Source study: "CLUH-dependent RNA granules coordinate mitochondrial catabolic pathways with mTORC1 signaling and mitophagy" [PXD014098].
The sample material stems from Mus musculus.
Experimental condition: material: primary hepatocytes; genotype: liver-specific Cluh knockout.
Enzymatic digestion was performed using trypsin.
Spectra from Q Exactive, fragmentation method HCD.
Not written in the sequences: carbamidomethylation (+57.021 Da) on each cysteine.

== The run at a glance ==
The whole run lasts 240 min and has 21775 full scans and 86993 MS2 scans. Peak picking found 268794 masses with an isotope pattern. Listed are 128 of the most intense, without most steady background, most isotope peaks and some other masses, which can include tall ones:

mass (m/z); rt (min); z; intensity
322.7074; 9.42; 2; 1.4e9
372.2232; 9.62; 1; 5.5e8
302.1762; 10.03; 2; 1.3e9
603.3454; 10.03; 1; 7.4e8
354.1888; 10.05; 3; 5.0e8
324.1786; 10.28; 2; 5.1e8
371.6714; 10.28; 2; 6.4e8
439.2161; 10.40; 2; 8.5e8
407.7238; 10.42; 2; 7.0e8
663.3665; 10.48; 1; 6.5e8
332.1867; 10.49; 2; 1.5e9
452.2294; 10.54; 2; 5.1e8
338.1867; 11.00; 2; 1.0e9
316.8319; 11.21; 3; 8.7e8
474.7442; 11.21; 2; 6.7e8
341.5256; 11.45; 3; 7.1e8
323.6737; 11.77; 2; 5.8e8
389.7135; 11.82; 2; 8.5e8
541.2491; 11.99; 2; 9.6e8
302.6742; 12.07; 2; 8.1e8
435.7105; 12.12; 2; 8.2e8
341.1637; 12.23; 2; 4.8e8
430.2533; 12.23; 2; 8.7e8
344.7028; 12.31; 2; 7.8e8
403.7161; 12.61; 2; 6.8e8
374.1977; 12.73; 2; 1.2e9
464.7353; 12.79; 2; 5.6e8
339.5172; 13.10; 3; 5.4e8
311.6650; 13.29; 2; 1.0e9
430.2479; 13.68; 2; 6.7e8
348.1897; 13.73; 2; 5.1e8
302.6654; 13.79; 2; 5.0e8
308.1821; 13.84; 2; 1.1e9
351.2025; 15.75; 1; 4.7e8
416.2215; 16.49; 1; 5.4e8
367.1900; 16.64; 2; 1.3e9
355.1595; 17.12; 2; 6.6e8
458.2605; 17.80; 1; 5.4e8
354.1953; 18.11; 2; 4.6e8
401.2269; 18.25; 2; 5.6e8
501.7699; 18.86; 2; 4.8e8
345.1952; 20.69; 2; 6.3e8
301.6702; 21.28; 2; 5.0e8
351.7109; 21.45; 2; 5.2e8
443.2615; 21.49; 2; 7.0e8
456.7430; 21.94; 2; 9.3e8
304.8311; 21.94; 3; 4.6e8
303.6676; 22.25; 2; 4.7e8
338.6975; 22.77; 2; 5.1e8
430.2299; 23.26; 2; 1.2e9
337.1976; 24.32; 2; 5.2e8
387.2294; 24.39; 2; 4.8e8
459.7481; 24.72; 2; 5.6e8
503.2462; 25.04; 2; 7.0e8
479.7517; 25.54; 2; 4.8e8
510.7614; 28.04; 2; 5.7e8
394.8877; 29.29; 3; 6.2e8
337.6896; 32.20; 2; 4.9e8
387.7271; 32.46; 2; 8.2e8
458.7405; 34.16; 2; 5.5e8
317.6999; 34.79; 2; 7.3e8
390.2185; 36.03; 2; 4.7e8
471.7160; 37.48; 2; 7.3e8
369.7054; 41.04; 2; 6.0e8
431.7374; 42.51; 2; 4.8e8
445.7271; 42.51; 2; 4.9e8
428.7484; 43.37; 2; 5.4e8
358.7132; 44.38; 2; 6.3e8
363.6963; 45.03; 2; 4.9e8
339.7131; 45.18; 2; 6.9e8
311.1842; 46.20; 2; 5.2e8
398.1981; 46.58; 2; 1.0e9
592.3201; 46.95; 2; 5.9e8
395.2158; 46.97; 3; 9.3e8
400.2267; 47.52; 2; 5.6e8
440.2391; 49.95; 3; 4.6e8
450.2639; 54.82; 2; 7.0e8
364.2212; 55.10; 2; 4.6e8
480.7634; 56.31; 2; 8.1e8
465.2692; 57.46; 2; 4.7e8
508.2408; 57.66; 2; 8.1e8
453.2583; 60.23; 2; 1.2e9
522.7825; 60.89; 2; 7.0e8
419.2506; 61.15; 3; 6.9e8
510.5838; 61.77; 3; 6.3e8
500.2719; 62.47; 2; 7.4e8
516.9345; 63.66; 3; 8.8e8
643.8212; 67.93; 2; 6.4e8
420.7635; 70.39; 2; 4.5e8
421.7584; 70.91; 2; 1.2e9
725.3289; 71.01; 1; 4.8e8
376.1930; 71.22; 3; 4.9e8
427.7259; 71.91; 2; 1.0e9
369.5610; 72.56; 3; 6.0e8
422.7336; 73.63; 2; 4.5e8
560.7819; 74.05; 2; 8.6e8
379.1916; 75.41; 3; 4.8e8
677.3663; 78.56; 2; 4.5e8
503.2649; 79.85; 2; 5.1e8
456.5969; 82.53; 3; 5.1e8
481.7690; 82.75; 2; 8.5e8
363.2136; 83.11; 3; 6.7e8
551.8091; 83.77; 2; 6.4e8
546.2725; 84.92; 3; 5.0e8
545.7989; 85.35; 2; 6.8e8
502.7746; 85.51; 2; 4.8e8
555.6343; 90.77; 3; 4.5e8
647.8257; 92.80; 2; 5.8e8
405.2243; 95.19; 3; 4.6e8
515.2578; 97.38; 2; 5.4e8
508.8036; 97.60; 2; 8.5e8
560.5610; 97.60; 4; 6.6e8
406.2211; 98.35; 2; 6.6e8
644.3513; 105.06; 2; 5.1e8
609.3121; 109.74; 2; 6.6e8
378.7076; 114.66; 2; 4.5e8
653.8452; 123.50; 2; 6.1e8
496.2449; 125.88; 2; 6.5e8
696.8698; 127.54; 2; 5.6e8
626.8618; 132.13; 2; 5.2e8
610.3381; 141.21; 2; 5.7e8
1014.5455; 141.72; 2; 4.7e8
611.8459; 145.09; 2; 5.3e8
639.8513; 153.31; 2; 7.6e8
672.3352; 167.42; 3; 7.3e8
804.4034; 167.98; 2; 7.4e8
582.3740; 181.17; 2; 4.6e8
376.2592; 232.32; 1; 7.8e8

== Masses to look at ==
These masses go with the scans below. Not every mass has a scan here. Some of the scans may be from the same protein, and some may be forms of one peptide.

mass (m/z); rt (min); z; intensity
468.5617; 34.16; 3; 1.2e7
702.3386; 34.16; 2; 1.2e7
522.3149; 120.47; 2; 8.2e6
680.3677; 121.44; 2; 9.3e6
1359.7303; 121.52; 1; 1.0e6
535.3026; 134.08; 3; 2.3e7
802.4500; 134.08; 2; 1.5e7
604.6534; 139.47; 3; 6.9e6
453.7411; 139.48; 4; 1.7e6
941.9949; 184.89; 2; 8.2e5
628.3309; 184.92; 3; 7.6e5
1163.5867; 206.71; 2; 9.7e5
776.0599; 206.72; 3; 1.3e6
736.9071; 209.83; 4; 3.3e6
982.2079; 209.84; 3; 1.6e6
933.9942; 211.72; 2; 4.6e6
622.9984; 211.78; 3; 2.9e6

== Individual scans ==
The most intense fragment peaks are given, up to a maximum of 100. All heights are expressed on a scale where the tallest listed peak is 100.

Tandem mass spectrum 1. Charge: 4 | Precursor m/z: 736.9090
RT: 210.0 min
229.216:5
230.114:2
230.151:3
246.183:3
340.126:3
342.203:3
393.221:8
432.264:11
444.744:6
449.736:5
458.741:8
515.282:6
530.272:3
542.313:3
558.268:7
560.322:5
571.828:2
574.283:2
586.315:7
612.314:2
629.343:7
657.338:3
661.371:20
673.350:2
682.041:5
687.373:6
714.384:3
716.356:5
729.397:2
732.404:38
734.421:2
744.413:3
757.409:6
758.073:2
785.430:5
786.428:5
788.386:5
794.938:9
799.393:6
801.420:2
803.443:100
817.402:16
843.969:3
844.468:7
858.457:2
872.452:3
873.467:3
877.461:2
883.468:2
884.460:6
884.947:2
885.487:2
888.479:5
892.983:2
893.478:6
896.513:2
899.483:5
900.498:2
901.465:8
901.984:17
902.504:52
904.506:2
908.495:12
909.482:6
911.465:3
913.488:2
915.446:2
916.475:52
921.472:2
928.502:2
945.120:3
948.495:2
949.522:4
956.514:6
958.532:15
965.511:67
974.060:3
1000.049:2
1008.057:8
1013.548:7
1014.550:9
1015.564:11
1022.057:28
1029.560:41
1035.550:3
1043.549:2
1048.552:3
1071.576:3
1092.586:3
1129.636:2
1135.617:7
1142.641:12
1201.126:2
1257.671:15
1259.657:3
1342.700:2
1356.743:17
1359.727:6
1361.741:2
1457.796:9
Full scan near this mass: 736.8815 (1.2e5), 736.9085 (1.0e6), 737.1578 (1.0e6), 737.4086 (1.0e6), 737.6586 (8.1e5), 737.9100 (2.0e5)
Annotation: 230.114 is TQ internal, 230.151 is TK internal, 246.183 is y2, 342.203 is ILD internal, 393.221 is y7-H2O++, 432.264 is y3, 449.736 is b8-H2O++, 458.741 is b8++, 515.282 is b9++, 542.313 is y4-H2O, 560.322 is y4, 571.828 is b10++, 629.343 is b11++, 661.371 is y5, 714.384 is y6-H2O, 716.356 is b6, 729.397 is b13++, 732.404 is y6, 744.413 is y13++, 785.430 is y7-H2O, 786.428 is y7-NH3, 794.938 is y14++, 799.393 is b7-H2O, 803.443 is y7, 817.402 is b7, 843.969 is b15++, 844.468 is y15++, 885.487 is y8-NH3, 888.479 is a8, 892.983 is y16-H2O++, 893.478 is y16-NH3++, 899.483 is b16-H2O++, 900.498 is b24+++, 901.984 is y16++, 902.504 is y8, 908.495 is b16++, 916.475 is b8, 949.522 is y17-H2O++, 956.514 is b17-H2O++, 958.532 is y17++, 965.511 is b17++, 1013.548 is b18-NH3++, 1022.057 is b18++, 1029.560 is b9, 1071.576 is b19++, 1129.636 is y10, 1142.641 is b10, 1257.671 is b11, 1342.700 is y12-NH3, 1356.743 is b12, 1359.727 is y12, 1457.796 is b13
Best candidate: TSERLETVILDVTKTENIVAATQWVK
Reliability: secure, 99%

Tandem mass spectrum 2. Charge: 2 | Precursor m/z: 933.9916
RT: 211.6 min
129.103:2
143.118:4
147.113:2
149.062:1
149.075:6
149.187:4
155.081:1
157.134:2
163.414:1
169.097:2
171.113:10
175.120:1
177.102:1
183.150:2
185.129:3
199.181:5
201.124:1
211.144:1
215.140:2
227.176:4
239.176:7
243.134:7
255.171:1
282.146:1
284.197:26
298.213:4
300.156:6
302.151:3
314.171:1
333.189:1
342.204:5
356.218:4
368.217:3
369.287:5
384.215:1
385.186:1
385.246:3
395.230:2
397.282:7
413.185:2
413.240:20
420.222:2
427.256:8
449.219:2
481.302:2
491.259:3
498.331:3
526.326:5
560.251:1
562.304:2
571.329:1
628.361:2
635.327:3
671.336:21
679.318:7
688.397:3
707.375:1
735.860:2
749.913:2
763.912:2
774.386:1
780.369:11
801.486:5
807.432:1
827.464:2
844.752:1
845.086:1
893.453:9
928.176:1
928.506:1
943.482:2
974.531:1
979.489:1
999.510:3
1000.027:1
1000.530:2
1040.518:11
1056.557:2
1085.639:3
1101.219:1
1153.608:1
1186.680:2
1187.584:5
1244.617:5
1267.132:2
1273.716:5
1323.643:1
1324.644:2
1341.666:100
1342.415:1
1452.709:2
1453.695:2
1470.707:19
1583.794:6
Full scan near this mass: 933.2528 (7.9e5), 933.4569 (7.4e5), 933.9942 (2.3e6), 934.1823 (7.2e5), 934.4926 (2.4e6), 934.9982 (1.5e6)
Annotation: 143.118 is a2, 155.081 is PG internal, 157.134 is AI-CO internal, 171.113 is b2, 175.120 is y1, 185.129 is AI internal, 199.181 is II-CO internal, 215.140 is LT internal, 227.176 is II internal, 243.134 is IE internal, 284.197 is b3, 298.213 is AII internal, 302.151 is PGF internal, 333.189 is y3, 356.218 is IIE internal, 369.287 is a4, 397.282 is b4, 420.222 is y4, 427.256 is AIIE internal, 449.219 is PGFF internal, 491.259 is y5, 498.331 is a5, 526.326 is b5, 562.304 is PGFFL internal, 671.336 is y13++, 679.318 is y7, 735.860 is y14++, 780.369 is y8, 827.464 is b8, 893.453 is y9, 974.531 is b9, 1040.518 is y10, 1187.584 is y11, 1244.617 is y12, 1323.643 is y13-H2O, 1324.644 is y13-NH3, 1341.666 is y13, 1452.709 is y14-H2O, 1470.707 is y14, 1583.794 is y15
Best candidate: VAIIEPGFFLTGMASSAR
Reliability: secure, 99%

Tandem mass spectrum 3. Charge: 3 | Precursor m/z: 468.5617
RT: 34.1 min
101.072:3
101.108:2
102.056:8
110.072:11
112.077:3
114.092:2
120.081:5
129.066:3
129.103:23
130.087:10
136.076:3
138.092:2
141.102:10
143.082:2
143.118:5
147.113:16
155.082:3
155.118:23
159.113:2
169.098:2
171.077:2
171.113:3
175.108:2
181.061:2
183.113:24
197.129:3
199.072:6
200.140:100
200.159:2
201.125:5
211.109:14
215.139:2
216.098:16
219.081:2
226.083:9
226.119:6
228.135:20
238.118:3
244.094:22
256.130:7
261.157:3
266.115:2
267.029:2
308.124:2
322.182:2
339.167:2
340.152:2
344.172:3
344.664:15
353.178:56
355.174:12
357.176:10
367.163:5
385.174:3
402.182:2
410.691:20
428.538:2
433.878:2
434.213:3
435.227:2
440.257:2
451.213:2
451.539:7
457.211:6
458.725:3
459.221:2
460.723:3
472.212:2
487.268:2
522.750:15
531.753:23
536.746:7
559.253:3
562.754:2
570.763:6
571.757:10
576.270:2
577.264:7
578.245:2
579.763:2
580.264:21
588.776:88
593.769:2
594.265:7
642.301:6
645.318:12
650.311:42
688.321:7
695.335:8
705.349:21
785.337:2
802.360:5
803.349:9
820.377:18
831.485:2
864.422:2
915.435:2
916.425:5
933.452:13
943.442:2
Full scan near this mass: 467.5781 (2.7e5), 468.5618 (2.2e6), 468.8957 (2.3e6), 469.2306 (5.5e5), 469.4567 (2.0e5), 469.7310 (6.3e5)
Annotation: 101.072 is Q immonium, 101.108 is K immonium, 102.056 is E immonium, 129.103 is y1-H2O, 130.087 is y1-NH3, 147.113 is y1, 200.140 is a2, 211.109 is b2-NH3, 216.098 is NE-CO internal, 226.083 is NE-H2O internal, 228.135 is b2, 244.094 is NE internal, 261.157 is y2, 339.167 is LNE-H2O internal, 344.664 is y5-NH3++, 353.178 is y5++, 357.176 is LNE internal, 402.182 is y6-NH3++, 410.691 is y6++, 458.725 is y7-NH3++, 522.750 is y8-H2O++, 531.753 is y8++, 580.264 is y9-NH3++, 588.776 is y9++, 645.318 is y10++, 688.321 is y5-NH3, 705.349 is y5, 802.360 is y6-H2O, 803.349 is y6-NH3, 820.377 is y6, 916.425 is y7-NH3, 933.452 is y7
Best candidate: NLNELDQRCNK
Reliability: secure, 99%

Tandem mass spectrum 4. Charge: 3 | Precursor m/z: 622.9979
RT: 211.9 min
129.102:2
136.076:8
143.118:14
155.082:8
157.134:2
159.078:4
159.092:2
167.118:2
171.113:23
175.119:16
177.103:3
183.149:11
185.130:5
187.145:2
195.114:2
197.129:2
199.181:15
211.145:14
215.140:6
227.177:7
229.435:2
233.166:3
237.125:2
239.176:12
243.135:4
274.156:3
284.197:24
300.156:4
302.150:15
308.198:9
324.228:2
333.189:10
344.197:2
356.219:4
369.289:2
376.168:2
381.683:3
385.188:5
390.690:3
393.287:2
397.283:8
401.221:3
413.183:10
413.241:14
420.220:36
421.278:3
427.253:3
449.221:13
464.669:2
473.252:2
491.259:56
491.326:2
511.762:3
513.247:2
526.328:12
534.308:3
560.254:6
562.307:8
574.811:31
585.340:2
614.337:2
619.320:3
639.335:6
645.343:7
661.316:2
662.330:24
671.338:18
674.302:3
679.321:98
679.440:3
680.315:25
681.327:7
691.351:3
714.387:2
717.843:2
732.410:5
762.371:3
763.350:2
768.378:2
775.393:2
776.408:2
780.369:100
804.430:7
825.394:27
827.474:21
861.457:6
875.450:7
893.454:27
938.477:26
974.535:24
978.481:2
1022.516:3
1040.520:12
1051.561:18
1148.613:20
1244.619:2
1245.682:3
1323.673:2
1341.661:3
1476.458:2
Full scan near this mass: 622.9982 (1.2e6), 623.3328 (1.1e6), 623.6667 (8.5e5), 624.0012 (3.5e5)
The same neutral mass as scan 2, at another charge and at about the same time. Shared peaks include that scan's y5, y7, y8, y9, y10, y12, y13 and y13++.
Annotation: 143.118 is a2, 155.082 is PG internal, 157.134 is AI-CO internal, 159.078 is TG internal, 171.113 is b2, 175.119 is y1, 185.130 is AI internal, 187.145 is LT-CO internal, 197.129 is LT-H2O internal, 199.181 is II-CO internal, 215.140 is LT internal, 227.177 is II internal, 237.125 is y5-H2O++, 243.135 is IE internal, 284.197 is b3, 302.150 is PGF internal, 333.189 is y3, 356.219 is IIE internal, 369.289 is a4, 381.683 is y8-H2O++, 390.690 is y8++, 397.283 is b4, 420.220 is y4, 427.253 is AIIE internal, 449.221 is PGFF internal, 473.252 is y5-H2O, 491.259 is y5, 511.762 is y10-H2O++, 526.328 is b5, 562.307 is PGFFL internal, 661.316 is y7-H2O, 662.330 is y13-H2O++, 671.338 is y13++, 679.321 is y7, 763.350 is y8-NH3, 780.369 is y8, 827.474 is b8, 875.450 is y9-H2O, 893.454 is y9, 974.535 is b9, 1022.516 is y10-H2O, 1040.520 is y10, 1244.619 is y12, 1245.682 is b12, 1341.661 is y13
Best candidate: VAIIEPGFFLTGMASSAR
Reliability: secure, 99%

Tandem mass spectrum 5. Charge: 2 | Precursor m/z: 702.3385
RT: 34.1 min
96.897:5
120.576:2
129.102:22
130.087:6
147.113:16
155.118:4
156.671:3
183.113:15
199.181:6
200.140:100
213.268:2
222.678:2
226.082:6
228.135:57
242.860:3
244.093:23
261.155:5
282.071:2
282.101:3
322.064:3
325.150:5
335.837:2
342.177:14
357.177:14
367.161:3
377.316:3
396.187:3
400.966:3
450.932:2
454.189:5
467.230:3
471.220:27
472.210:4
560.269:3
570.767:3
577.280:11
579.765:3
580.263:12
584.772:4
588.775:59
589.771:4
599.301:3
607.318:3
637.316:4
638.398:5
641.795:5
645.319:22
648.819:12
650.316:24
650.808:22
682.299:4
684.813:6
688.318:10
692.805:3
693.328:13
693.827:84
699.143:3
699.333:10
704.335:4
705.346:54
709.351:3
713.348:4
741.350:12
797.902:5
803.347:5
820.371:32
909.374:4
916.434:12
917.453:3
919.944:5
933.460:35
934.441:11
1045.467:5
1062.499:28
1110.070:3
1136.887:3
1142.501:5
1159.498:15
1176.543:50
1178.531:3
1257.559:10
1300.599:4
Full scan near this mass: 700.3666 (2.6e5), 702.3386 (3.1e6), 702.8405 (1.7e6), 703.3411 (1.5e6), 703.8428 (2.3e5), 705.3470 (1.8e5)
Same neutral mass as scan 3, at another charge and at about the same time. Shared peaks include scan 3's b2, y1, y2, y5, y6, y7, y9++ and y10++.
Annotation: 129.102 is y1-H2O, 130.087 is y1-NH3, 147.113 is y1, 200.140 is a2, 226.082 is NE-H2O internal, 228.135 is b2, 244.093 is NE internal, 261.155 is y2, 325.150 is b3-NH3, 342.177 is b3, 357.177 is LNE internal, 454.189 is b4-NH3, 467.230 is y7++, 471.220 is b4, 579.765 is y9-H2O++, 580.263 is y9-NH3++, 588.775 is y9++, 645.319 is y10++, 682.299 is b6-NH3, 688.318 is y5-NH3, 693.328 is precursor-H2O++, 693.827 is precursor-NH3++, 699.333 is b6, 705.346 is y5, 803.347 is y6-NH3, 820.371 is y6, 916.434 is y7-NH3, 933.460 is y7, 1045.467 is y8-NH3, 1062.499 is y8, 1176.543 is y9, 1257.559 is b10
Best candidate: NLNELDQRCNK
Reliability: secure, 99%

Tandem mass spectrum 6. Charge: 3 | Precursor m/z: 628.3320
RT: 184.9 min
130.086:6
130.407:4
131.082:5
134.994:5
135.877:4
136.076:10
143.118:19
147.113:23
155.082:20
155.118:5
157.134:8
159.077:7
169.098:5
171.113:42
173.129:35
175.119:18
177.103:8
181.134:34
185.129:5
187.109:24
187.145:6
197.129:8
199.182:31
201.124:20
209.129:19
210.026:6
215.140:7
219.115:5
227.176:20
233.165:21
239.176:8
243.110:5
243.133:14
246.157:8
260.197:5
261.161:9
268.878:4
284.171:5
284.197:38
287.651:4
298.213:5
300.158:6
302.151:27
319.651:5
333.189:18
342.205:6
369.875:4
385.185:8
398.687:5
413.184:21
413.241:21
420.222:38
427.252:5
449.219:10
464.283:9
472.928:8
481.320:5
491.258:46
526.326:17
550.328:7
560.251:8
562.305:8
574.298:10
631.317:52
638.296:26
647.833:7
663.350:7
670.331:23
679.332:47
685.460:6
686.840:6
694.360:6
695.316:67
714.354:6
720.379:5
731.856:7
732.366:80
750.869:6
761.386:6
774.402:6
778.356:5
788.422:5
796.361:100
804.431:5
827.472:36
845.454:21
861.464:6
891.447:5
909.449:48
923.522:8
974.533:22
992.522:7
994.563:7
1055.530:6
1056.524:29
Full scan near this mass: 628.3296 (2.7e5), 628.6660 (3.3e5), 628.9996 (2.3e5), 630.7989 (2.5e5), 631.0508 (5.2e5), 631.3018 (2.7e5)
Against scan 4, this peptide measures about 16.00 Da heavier. The peaks in common include scan 4's b3, b5, b8, b9, y1, y3, y4 and y5. Moved by the same mass, divided by the ion's charge: that scan's y7 to 695.316, y8 to 796.361, y8++ to 398.687, y9 to 909.449, y10 to 1056.524.
Annotation: 131.082 is TG-CO internal, 143.118 is a2, 155.082 is PG internal, 157.134 is AI-CO internal, 159.077 is TG internal, 171.113 is b2, 175.119 is y1, 185.129 is AI internal, 187.145 is LT-CO internal, 197.129 is LT-H2O internal, 199.182 is II-CO internal, 215.140 is LT internal, 227.176 is II internal, 233.165 is FL-CO internal, 243.133 is IE internal, 246.157 is y2, 261.161 is FL internal, 284.197 is b3, 287.651 is y6-CH4SO++, 298.213 is AII internal, 302.151 is PGF internal, 319.651 is y6++, 333.189 is y3, 398.687 is y8++, 420.222 is y4, 449.219 is PGFF internal, 491.258 is y5, 526.326 is b5, 562.305 is PGFFL internal, 574.298 is y6-CH4SO, 631.317 is y7-CH4SO, 638.296 is y6, 663.350 is PGFFLT internal, 670.331 is y13-H2O++, 679.332 is y13++, 695.316 is y7, 732.366 is y8-CH4SO, 778.356 is y8-H2O, 796.361 is y8, 827.472 is b8, 845.454 is y9-CH4SO, 891.447 is y9-H2O, 909.449 is y9, 974.533 is b9, 992.522 is y10-CH4SO, 1056.524 is y10
Best candidate: VAIIEPGFFLTGM[Oxidation]ASSAR
Reliability: secure, 99%

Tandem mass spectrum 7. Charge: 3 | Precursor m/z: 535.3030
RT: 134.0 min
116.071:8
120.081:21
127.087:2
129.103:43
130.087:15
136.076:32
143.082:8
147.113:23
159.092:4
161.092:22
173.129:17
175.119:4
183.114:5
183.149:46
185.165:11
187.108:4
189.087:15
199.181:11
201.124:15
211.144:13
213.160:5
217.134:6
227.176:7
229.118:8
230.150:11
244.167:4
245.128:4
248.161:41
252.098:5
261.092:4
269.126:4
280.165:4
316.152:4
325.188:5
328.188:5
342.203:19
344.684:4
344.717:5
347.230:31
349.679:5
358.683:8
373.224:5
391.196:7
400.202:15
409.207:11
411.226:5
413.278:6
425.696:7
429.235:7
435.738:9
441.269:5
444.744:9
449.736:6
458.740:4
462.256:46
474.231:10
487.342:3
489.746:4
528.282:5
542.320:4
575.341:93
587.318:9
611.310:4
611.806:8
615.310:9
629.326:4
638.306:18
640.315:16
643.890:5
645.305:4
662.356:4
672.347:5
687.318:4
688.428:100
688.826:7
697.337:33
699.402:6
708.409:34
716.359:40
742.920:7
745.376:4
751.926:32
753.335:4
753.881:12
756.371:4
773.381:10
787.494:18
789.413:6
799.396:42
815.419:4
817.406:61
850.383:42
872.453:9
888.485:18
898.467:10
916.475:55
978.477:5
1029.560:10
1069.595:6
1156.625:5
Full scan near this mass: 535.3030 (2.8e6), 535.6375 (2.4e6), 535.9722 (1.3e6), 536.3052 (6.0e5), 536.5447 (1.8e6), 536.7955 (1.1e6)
Compared with scan 1, this peptide measures about 1340.72 Da lighter. Recurring here: that scan's b6, b7, b8, b8++ and b9.
Annotation: 116.071 is y2-NH3++, 129.103 is y1-H2O, 130.087 is y1-NH3, 147.113 is y1, 161.092 is a2, 173.129 is TV-CO internal, 183.114 is TV-H2O internal, 185.165 is VI-CO internal, 189.087 is b2, 199.181 is IL-CO internal, 201.124 is TV internal, 213.160 is VI internal, 227.176 is IL internal, 229.118 is LD internal, 230.150 is y2-H2O, 248.161 is y2, 316.152 is DVT internal, 328.188 is LDV internal, 342.203 is ILD internal, 344.717 is y6++, 347.230 is y3, 349.679 is b6-H2O++, 358.683 is b6++, 400.202 is b7-H2O++, 409.207 is b7++, 429.235 is LDVT internal, 441.269 is VILD internal, 449.736 is b8-H2O++, 458.740 is b8++, 462.256 is y4, 474.231 is b4, 528.282 is ERLE internal, 575.341 is y5, 587.318 is b5, 643.890 is y11++, 688.428 is y6, 699.402 is y12-H2O++, 708.409 is y12++, 716.359 is b6, 742.920 is y13-H2O++, 751.926 is y13++, 787.494 is y7, 789.413 is a7, 799.396 is b7-H2O, 817.406 is b7, 888.485 is a8, 898.467 is b8-H2O, 916.475 is b8, 1029.560 is b9
Best candidate: TSERLETVILDVTK
Reliability: secure, 99%

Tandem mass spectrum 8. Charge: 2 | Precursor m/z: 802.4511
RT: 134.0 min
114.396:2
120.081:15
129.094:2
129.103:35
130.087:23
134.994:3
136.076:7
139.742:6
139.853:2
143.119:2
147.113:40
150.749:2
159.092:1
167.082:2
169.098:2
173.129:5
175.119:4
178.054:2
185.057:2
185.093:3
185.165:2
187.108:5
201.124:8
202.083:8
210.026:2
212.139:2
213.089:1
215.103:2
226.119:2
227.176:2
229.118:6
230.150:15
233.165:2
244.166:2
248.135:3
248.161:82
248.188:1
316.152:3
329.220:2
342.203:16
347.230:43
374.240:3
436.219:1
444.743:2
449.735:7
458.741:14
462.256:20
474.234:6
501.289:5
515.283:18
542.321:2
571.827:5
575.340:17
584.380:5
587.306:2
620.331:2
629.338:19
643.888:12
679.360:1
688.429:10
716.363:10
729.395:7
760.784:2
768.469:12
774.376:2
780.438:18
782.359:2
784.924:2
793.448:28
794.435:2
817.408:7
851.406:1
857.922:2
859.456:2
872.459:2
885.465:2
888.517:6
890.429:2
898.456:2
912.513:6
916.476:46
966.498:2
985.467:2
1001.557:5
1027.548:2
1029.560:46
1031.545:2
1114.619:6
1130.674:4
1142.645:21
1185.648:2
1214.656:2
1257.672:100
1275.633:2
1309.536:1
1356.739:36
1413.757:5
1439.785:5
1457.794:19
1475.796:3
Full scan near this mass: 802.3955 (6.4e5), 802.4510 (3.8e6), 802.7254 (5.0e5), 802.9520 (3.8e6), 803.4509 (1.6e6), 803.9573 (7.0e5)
The same neutral mass as scan 7, at another charge and at about the same time. The peaks in common include that scan's b9, y1, y2, y3, y4, y5, y6 and y11++.
Annotation: 129.103 is y1-H2O, 130.087 is y1-NH3, 147.113 is y1, 173.129 is TV-CO internal, 187.108 is DV-CO internal, 201.124 is TV internal, 215.103 is DV internal, 227.176 is IL internal, 229.118 is LD internal, 230.150 is y2-H2O, 248.161 is y2, 316.152 is DVT internal, 329.220 is y3-H2O, 342.203 is ILD internal, 347.230 is y3, 449.735 is b8-H2O++, 458.741 is b8++, 462.256 is y4, 474.234 is b4, 515.283 is b9++, 571.827 is b10++, 575.340 is y5, 620.331 is b11-H2O++, 629.338 is b11++, 643.888 is y11++, 688.429 is y6, 716.363 is b6, 729.395 is b13++, 793.448 is precursor-H2O++, 817.408 is b7, 898.456 is b8-H2O, 916.476 is b8, 1029.560 is b9, 1130.674 is y10, 1142.645 is b10, 1257.672 is b11, 1356.739 is b12, 1439.785 is b13-H2O, 1457.794 is b13
Best candidate: TSERLETVILDVTK
Reliability: secure, 99%

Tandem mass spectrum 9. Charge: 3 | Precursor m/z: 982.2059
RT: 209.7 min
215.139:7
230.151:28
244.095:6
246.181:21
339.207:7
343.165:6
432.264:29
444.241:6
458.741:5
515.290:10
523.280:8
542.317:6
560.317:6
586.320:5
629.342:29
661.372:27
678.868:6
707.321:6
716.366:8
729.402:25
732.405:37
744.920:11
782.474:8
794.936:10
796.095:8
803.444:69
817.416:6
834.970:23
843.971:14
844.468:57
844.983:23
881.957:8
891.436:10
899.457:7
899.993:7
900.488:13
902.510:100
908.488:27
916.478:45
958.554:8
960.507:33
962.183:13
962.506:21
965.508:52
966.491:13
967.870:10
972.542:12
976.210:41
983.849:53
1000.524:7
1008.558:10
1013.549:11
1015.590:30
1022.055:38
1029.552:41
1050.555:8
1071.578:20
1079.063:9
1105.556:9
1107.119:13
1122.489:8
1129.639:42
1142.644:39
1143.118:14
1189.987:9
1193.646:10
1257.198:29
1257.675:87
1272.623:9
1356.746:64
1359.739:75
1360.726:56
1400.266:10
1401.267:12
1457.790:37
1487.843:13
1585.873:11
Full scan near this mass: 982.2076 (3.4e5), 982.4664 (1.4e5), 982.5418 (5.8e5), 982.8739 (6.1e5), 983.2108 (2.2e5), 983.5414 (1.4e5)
Same neutral mass as scan 1, at another charge and at about the same time. Recurring here: scan 1's y5, y6, y7, y8, y10, y12, y14++ and y15++.
Annotation: 230.151 is TK internal, 244.095 is EN internal, 246.181 is y2, 432.264 is y3, 458.741 is b8++, 515.290 is b9++, 560.317 is y4, 629.342 is b11++, 661.372 is y5, 678.868 is b12++, 716.366 is b6, 729.402 is b13++, 732.405 is y6, 794.936 is y14++, 803.444 is y7, 817.416 is b7, 834.970 is b15-H2O++, 843.971 is b15++, 844.468 is y15++, 899.457 is b8-NH3, 902.510 is y8, 908.488 is b16++, 916.478 is b8, 965.508 is b17++, 976.210 is precursor-H2O+++, 1013.549 is b18-NH3++, 1015.590 is y9, 1022.055 is b18++, 1029.552 is b9, 1071.578 is b19++, 1107.119 is b20++, 1129.639 is y10, 1142.644 is b10, 1257.198 is b23++, 1257.675 is b11, 1356.746 is b12, 1359.739 is y12, 1457.790 is b13, 1487.843 is y13, 1585.873 is b14
Best candidate: TSERLETVILDVTKTENIVAATQWVK
Reliability: secure, 99%

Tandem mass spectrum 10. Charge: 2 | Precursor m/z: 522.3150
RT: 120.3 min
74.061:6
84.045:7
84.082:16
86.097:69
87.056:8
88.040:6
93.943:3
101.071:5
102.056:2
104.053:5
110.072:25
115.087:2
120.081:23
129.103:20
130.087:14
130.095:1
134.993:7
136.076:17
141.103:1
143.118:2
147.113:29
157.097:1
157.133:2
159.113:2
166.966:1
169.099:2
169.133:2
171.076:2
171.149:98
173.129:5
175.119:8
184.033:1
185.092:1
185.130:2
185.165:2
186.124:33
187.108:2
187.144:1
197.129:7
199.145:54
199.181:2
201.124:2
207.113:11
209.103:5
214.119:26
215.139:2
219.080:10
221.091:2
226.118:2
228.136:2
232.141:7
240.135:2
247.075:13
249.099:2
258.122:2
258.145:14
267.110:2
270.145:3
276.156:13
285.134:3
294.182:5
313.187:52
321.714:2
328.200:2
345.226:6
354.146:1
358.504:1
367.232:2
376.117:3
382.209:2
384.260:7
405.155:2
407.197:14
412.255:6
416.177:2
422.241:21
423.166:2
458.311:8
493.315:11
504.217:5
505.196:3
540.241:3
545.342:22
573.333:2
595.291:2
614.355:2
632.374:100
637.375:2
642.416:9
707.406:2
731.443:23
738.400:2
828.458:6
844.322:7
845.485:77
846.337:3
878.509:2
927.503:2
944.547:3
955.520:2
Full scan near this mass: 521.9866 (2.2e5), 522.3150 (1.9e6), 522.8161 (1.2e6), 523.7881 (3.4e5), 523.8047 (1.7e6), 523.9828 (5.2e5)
Annotation: 86.097 is L/I immonium, 87.056 is N immonium, 159.113 is VS-CO internal, 169.099 is VS-H2O internal, 171.149 is a2, 173.129 is SI-CO internal, 175.119 is y1, 186.124 is VN-CO internal, 187.108 is VS internal, 199.145 is b2, 201.124 is SI internal, 214.119 is VN internal, 232.141 is y2, 313.187 is b3, 328.200 is y3-NH3, 345.226 is y3, 384.260 is a4, 412.255 is b4, 458.311 is y4, 545.342 is y5, 632.374 is y6, 731.443 is y7, 828.458 is y8-NH3, 845.485 is y8, 944.547 is y9
Best candidate: VVNVSSILGR
Reliability: secure, 99%

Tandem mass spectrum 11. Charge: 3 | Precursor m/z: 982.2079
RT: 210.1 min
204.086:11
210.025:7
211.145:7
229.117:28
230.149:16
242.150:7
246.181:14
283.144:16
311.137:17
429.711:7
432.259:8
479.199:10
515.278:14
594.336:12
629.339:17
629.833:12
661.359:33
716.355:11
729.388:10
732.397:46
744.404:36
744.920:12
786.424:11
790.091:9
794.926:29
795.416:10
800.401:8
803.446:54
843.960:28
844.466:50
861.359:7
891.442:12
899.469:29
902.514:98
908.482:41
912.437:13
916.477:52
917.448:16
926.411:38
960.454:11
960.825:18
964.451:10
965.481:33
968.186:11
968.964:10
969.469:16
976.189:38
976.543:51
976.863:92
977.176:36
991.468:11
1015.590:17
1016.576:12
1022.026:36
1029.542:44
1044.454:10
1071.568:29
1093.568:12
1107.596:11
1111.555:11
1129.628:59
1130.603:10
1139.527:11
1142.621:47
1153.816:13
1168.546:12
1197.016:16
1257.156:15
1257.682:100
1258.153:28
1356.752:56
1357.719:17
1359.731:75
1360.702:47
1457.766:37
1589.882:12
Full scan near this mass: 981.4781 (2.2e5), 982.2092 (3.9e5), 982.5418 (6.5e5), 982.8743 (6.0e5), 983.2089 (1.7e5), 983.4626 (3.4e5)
The same neutral mass as scan 1, in a different charge state and at about the same time. The peaks in common include that scan's y6, y7, y8, y10, y12, y13++, y14++ and y15++.
Annotation: 229.117 is LD internal, 230.149 is TK internal, 242.150 is VAA internal, 246.181 is y2, 432.259 is y3, 515.278 is b9++, 629.339 is b11++, 629.833 is y11++, 661.359 is y5, 716.355 is b6, 729.388 is b13++, 732.397 is y6, 744.404 is y13++, 786.424 is y7-NH3, 794.926 is y14++, 803.446 is y7, 843.960 is b15++, 844.466 is y15++, 899.469 is b16-H2O++, 902.514 is y8, 908.482 is b16++, 916.477 is b8, 976.189 is precursor-H2O+++, 976.543 is precursor-NH3+++, 1015.590 is y9, 1022.026 is b18++, 1029.542 is b9, 1071.568 is b19++, 1129.628 is y10, 1142.621 is b10, 1257.156 is b23++, 1257.682 is b11, 1356.752 is b12, 1359.731 is y12, 1457.766 is b13
Best candidate: TSERLETVILDVTKTENIVAATQWVK
Reliability: secure, 99%

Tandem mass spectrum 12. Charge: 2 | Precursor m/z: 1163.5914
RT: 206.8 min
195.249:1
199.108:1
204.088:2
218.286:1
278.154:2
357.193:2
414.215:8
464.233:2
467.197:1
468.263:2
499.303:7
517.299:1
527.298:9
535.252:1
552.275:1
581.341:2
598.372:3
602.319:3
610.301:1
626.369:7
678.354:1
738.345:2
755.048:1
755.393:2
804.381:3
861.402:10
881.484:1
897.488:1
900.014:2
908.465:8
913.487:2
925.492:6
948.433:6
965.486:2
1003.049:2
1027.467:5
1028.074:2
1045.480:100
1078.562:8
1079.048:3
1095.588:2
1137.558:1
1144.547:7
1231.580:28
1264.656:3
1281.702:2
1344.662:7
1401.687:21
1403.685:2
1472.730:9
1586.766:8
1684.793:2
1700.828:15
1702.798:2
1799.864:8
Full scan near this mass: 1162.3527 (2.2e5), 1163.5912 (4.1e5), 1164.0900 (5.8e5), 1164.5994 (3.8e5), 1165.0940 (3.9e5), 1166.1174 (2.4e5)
Annotation: 278.154 is y2, 357.193 is b3, 414.215 is b4, 464.233 is y3, 499.303 is a5, 527.298 is b5, 598.372 is a6, 626.369 is b6, 861.402 is y7, 908.465 is b9-NH3, 925.492 is b9, 948.433 is y8, 965.486 is b10-NH3, 1027.467 is y9-H2O, 1045.480 is y9, 1078.562 is b11-NH3, 1095.588 is b11, 1144.547 is y10, 1231.580 is y11, 1281.702 is b13, 1344.662 is y12, 1401.687 is y13, 1472.730 is y14, 1586.766 is y15, 1799.864 is y17
Best candidate: GLWGLVNNAGISVPSGPNEWMK
Reliability: secure, 99%

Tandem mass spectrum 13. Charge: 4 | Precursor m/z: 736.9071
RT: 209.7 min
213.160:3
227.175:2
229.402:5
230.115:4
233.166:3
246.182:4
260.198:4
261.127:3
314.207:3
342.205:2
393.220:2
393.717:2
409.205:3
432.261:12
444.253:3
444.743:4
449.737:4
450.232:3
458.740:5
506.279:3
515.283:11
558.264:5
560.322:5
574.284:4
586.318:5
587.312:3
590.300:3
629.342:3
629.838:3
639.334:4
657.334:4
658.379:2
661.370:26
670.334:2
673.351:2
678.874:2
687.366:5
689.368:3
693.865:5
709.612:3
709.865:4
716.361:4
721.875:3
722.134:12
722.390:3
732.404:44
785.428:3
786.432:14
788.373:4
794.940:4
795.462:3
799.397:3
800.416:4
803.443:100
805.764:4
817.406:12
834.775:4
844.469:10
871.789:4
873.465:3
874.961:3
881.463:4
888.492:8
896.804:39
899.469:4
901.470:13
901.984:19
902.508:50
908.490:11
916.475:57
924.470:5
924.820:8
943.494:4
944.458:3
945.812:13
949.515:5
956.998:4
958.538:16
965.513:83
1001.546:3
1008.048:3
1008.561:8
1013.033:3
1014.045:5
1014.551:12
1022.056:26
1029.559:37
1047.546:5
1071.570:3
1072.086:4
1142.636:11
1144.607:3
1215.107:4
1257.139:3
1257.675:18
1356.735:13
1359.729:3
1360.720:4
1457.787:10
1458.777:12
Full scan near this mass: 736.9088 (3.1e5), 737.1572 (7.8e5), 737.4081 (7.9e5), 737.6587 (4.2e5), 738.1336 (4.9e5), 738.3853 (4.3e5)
The same neutral mass as scan 11, in a different charge state and at about the same time. The peaks in common include scan 11's y5, y6, y7, y8, y11++, y12, y14++ and y15++.
Annotation: 213.160 is VI internal, 227.175 is IL internal, 230.115 is TQ internal, 246.182 is y2, 314.207 is TVI internal, 342.205 is ILD internal, 393.220 is y7-H2O++, 393.717 is y7-NH3++, 409.205 is b7++, 432.261 is y3, 449.737 is b8-H2O++, 450.232 is b8-NH3++, 458.740 is b8++, 506.279 is b9-H2O++, 515.283 is b9++, 560.322 is y4, 587.312 is b5, 629.342 is b11++, 629.838 is y11++, 661.370 is y5, 678.874 is b12++, 716.361 is b6, 732.404 is y6, 785.428 is y7-H2O, 786.432 is y14-NH3++, 794.940 is y14++, 799.397 is b7-H2O, 803.443 is y7, 817.406 is b7, 844.469 is y15++, 899.469 is b16-H2O++, 901.984 is y16++, 902.508 is y8, 908.490 is b16++, 916.475 is b8, 949.515 is y17-H2O++, 956.998 is b17-NH3++, 958.538 is y17++, 965.513 is b17++, 1013.033 is b18-H2O++, 1022.056 is b18++, 1029.559 is b9, 1071.570 is b19++, 1142.636 is b10, 1257.675 is b11, 1356.735 is b12, 1359.729 is y12, 1457.787 is b13
Best candidate: TSERLETVILDVTKTENIVAATQWVK
Reliability: secure, 99%

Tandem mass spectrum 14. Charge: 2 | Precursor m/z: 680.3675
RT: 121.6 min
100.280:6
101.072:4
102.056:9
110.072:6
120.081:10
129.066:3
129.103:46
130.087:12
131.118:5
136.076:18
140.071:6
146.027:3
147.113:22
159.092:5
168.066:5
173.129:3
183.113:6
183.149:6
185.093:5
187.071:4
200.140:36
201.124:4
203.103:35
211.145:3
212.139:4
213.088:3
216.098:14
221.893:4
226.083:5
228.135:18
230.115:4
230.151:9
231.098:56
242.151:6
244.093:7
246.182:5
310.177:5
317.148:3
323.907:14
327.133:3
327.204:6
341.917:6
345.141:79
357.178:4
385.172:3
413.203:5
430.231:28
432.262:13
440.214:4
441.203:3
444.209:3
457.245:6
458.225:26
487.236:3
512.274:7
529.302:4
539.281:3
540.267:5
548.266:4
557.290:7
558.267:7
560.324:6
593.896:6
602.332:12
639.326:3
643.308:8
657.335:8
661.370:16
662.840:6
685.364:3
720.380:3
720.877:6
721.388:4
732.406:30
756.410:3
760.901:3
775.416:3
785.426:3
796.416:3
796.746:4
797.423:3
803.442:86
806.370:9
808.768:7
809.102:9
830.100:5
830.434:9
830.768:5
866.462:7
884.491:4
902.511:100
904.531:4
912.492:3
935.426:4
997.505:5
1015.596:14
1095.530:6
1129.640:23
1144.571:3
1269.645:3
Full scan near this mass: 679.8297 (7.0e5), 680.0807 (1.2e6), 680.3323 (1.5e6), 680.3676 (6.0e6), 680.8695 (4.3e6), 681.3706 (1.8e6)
Compared with scan 9, this peptide measures about 1584.88 Da lighter. Recurring here: that scan's y3, y4, y5, y6, y7, y8, y9 and y10.
Annotation: 101.072 is Q immonium, 102.056 is E immonium, 129.103 is y1-H2O, 130.087 is y1-NH3, 147.113 is y1, 159.092 is W immonium, 200.140 is NI-CO internal, 203.103 is a2, 213.088 is b2-H2O, 216.098 is EN-CO internal, 226.083 is EN-H2O internal, 228.135 is NI internal, 230.115 is TQ internal, 231.098 is b2, 242.151 is VAA internal, 244.093 is EN internal, 246.182 is y2, 317.148 is a3, 327.133 is b3-H2O, 327.204 is NIV internal, 345.141 is b3, 357.178 is ENI internal, 430.231 is a4, 432.262 is y3, 440.214 is b4-H2O, 441.203 is b4-NH3, 458.225 is b4, 529.302 is a5, 539.281 is b5-H2O, 540.267 is b5-NH3, 557.290 is b5, 560.324 is y4, 661.370 is y5, 732.406 is y6, 785.426 is y7-H2O, 803.442 is y7, 902.511 is y8, 1015.596 is y9, 1129.640 is y10
Best candidate: TENIVAATQWVK
Reliability: secure, 99%

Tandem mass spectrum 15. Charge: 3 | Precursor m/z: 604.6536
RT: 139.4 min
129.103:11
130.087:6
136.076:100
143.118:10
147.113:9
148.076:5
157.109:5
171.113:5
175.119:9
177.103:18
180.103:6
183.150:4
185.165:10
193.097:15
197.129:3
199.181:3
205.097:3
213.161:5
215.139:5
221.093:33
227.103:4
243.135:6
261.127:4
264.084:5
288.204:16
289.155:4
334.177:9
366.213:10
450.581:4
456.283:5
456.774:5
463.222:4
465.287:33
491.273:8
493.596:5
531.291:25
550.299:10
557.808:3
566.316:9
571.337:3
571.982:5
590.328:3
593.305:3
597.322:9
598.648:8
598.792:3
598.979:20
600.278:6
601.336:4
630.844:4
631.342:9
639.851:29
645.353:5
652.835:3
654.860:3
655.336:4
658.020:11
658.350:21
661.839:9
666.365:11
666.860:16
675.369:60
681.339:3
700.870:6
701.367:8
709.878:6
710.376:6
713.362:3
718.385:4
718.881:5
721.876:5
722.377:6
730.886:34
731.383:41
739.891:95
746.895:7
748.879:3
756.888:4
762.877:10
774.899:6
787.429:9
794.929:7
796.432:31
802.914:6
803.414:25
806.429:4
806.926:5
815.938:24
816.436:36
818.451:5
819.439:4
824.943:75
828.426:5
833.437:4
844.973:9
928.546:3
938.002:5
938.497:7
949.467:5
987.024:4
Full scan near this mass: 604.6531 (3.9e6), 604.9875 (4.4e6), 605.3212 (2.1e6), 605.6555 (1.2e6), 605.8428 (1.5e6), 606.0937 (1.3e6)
Annotation: 136.076 is Y immonium, 143.118 is GI-CO internal, 157.109 is y1-H2O, 171.113 is GI internal, 175.119 is y1, 193.097 is a2, 215.139 is IE-CO internal, 221.093 is b2, 243.135 is IE internal, 288.204 is y2, 334.177 is b3, 456.283 is y7-H2O++, 456.774 is y7-NH3++, 463.222 is b4, 465.287 is y7++, 493.596 is y12+++, 531.291 is y13+++, 550.299 is y14+++, 557.808 is y9-NH3++, 566.316 is y9++, 598.648 is precursor-H2O+++, 598.979 is precursor-NH3+++, 630.844 is y10-H2O++, 631.342 is y10-NH3++, 639.851 is y10++, 666.365 is y11-H2O++, 666.860 is y11-NH3++, 675.369 is y11++, 730.886 is y12-H2O++, 731.383 is y12-NH3++, 739.891 is y12++, 762.877 is b13++, 787.429 is y13-H2O++, 796.432 is y13++, 815.938 is y14-H2O++, 816.436 is y14-NH3++, 824.943 is y14++
Best candidate: YGIEAFSDSLRRELR
Reliability: secure, 99%

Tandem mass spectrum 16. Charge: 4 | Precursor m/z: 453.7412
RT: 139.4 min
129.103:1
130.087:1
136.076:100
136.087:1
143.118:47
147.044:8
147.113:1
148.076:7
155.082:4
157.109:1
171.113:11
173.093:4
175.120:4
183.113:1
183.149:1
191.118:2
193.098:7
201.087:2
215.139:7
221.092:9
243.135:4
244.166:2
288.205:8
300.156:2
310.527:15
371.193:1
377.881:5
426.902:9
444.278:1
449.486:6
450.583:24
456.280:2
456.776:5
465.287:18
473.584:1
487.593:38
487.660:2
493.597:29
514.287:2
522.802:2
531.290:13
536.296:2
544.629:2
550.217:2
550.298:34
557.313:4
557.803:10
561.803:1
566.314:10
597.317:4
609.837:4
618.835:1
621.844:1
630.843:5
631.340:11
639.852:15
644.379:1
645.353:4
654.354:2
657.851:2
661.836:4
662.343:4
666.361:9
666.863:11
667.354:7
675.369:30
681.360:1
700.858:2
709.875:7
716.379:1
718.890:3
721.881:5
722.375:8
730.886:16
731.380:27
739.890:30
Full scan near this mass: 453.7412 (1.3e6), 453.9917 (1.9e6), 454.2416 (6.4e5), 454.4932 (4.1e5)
The same neutral mass as scan 15, at another charge and at about the same time. Shared peaks include scan 15's y7++, y9++, y10++, y11++, y12++, y12+++, y13+++ and y14+++.
Annotation: 136.076 is Y immonium, 143.118 is GI-CO internal, 157.109 is y1-H2O, 171.113 is GI internal, 173.093 is EA-CO internal, 175.120 is y1, 193.098 is a2, 201.087 is EA internal, 215.139 is IE-CO internal, 221.092 is b2, 243.135 is IE internal, 288.205 is y2, 300.156 is GIE internal, 310.527 is y7+++, 371.193 is GIEA internal, 377.881 is y9+++, 426.902 is y10+++, 449.486 is precursor-NH3++++, 450.583 is y11+++, 456.280 is y7-H2O++, 456.776 is y7-NH3++, 465.287 is y7++, 493.597 is y12+++, 514.287 is y8-NH3++, 522.802 is y8++, 531.290 is y13+++, 550.298 is y14+++, 557.313 is y9-H2O++, 557.803 is y9-NH3++, 566.314 is y9++, 630.843 is y10-H2O++, 631.340 is y10-NH3++, 639.852 is y10++, 666.361 is y11-H2O++, 666.863 is y11-NH3++, 675.369 is y11++, 730.886 is y12-H2O++, 731.380 is y12-NH3++, 739.890 is y12++
Best candidate: YGIEAFSDSLRRELR
Reliability: secure, 99%

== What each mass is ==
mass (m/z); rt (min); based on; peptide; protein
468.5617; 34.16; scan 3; NLNELDQRCNK; Rdh16f2
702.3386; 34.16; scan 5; NLNELDQRCNK; Rdh16f2
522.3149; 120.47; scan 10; VVNVSSILGR; Rdh16f2
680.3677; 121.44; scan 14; TENIVAATQWVK; Rdh16f2
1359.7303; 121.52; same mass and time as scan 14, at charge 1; TENIVAATQWVK; Rdh16f2
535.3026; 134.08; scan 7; TSERLETVILDVTK; Rdh16f2
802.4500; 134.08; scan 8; TSERLETVILDVTK; Rdh16f2
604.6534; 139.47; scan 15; YGIEAFSDSLRRELR; Rdh16f2
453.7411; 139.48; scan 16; YGIEAFSDSLRRELR; Rdh16f2
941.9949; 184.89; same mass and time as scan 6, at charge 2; VAIIEPGFFLTGM[Oxidation]ASSAR; Rdh16f2
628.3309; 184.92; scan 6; VAIIEPGFFLTGM[Oxidation]ASSAR; Rdh16f2
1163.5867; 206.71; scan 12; GLWGLVNNAGISVPSGPNEWMK; Rdh16f2
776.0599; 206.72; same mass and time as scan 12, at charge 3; GLWGLVNNAGISVPSGPNEWMK; Rdh16f2
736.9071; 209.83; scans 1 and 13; TSERLETVILDVTKTENIVAATQWVK; Rdh16f2
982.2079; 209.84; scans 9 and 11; TSERLETVILDVTKTENIVAATQWVK; Rdh16f2
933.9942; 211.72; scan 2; VAIIEPGFFLTGMASSAR; Rdh16f2
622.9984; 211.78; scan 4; VAIIEPGFFLTGMASSAR; Rdh16f2

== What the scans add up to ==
- Scans 1, 2, 3, 4, 5, 6, 7, 8, 9, 10, 11, 12, 13, 14, 15 and 16: 8 peptides of Cis-retinol/3alpha hydroxysterol short-chain dehydrogenase-like protein (Rdh16f2, Q8K3M1). These scans cover residues 73-98, 105-126, 159-168, 182-196, 202-219 and 250-260 of its 318 residues.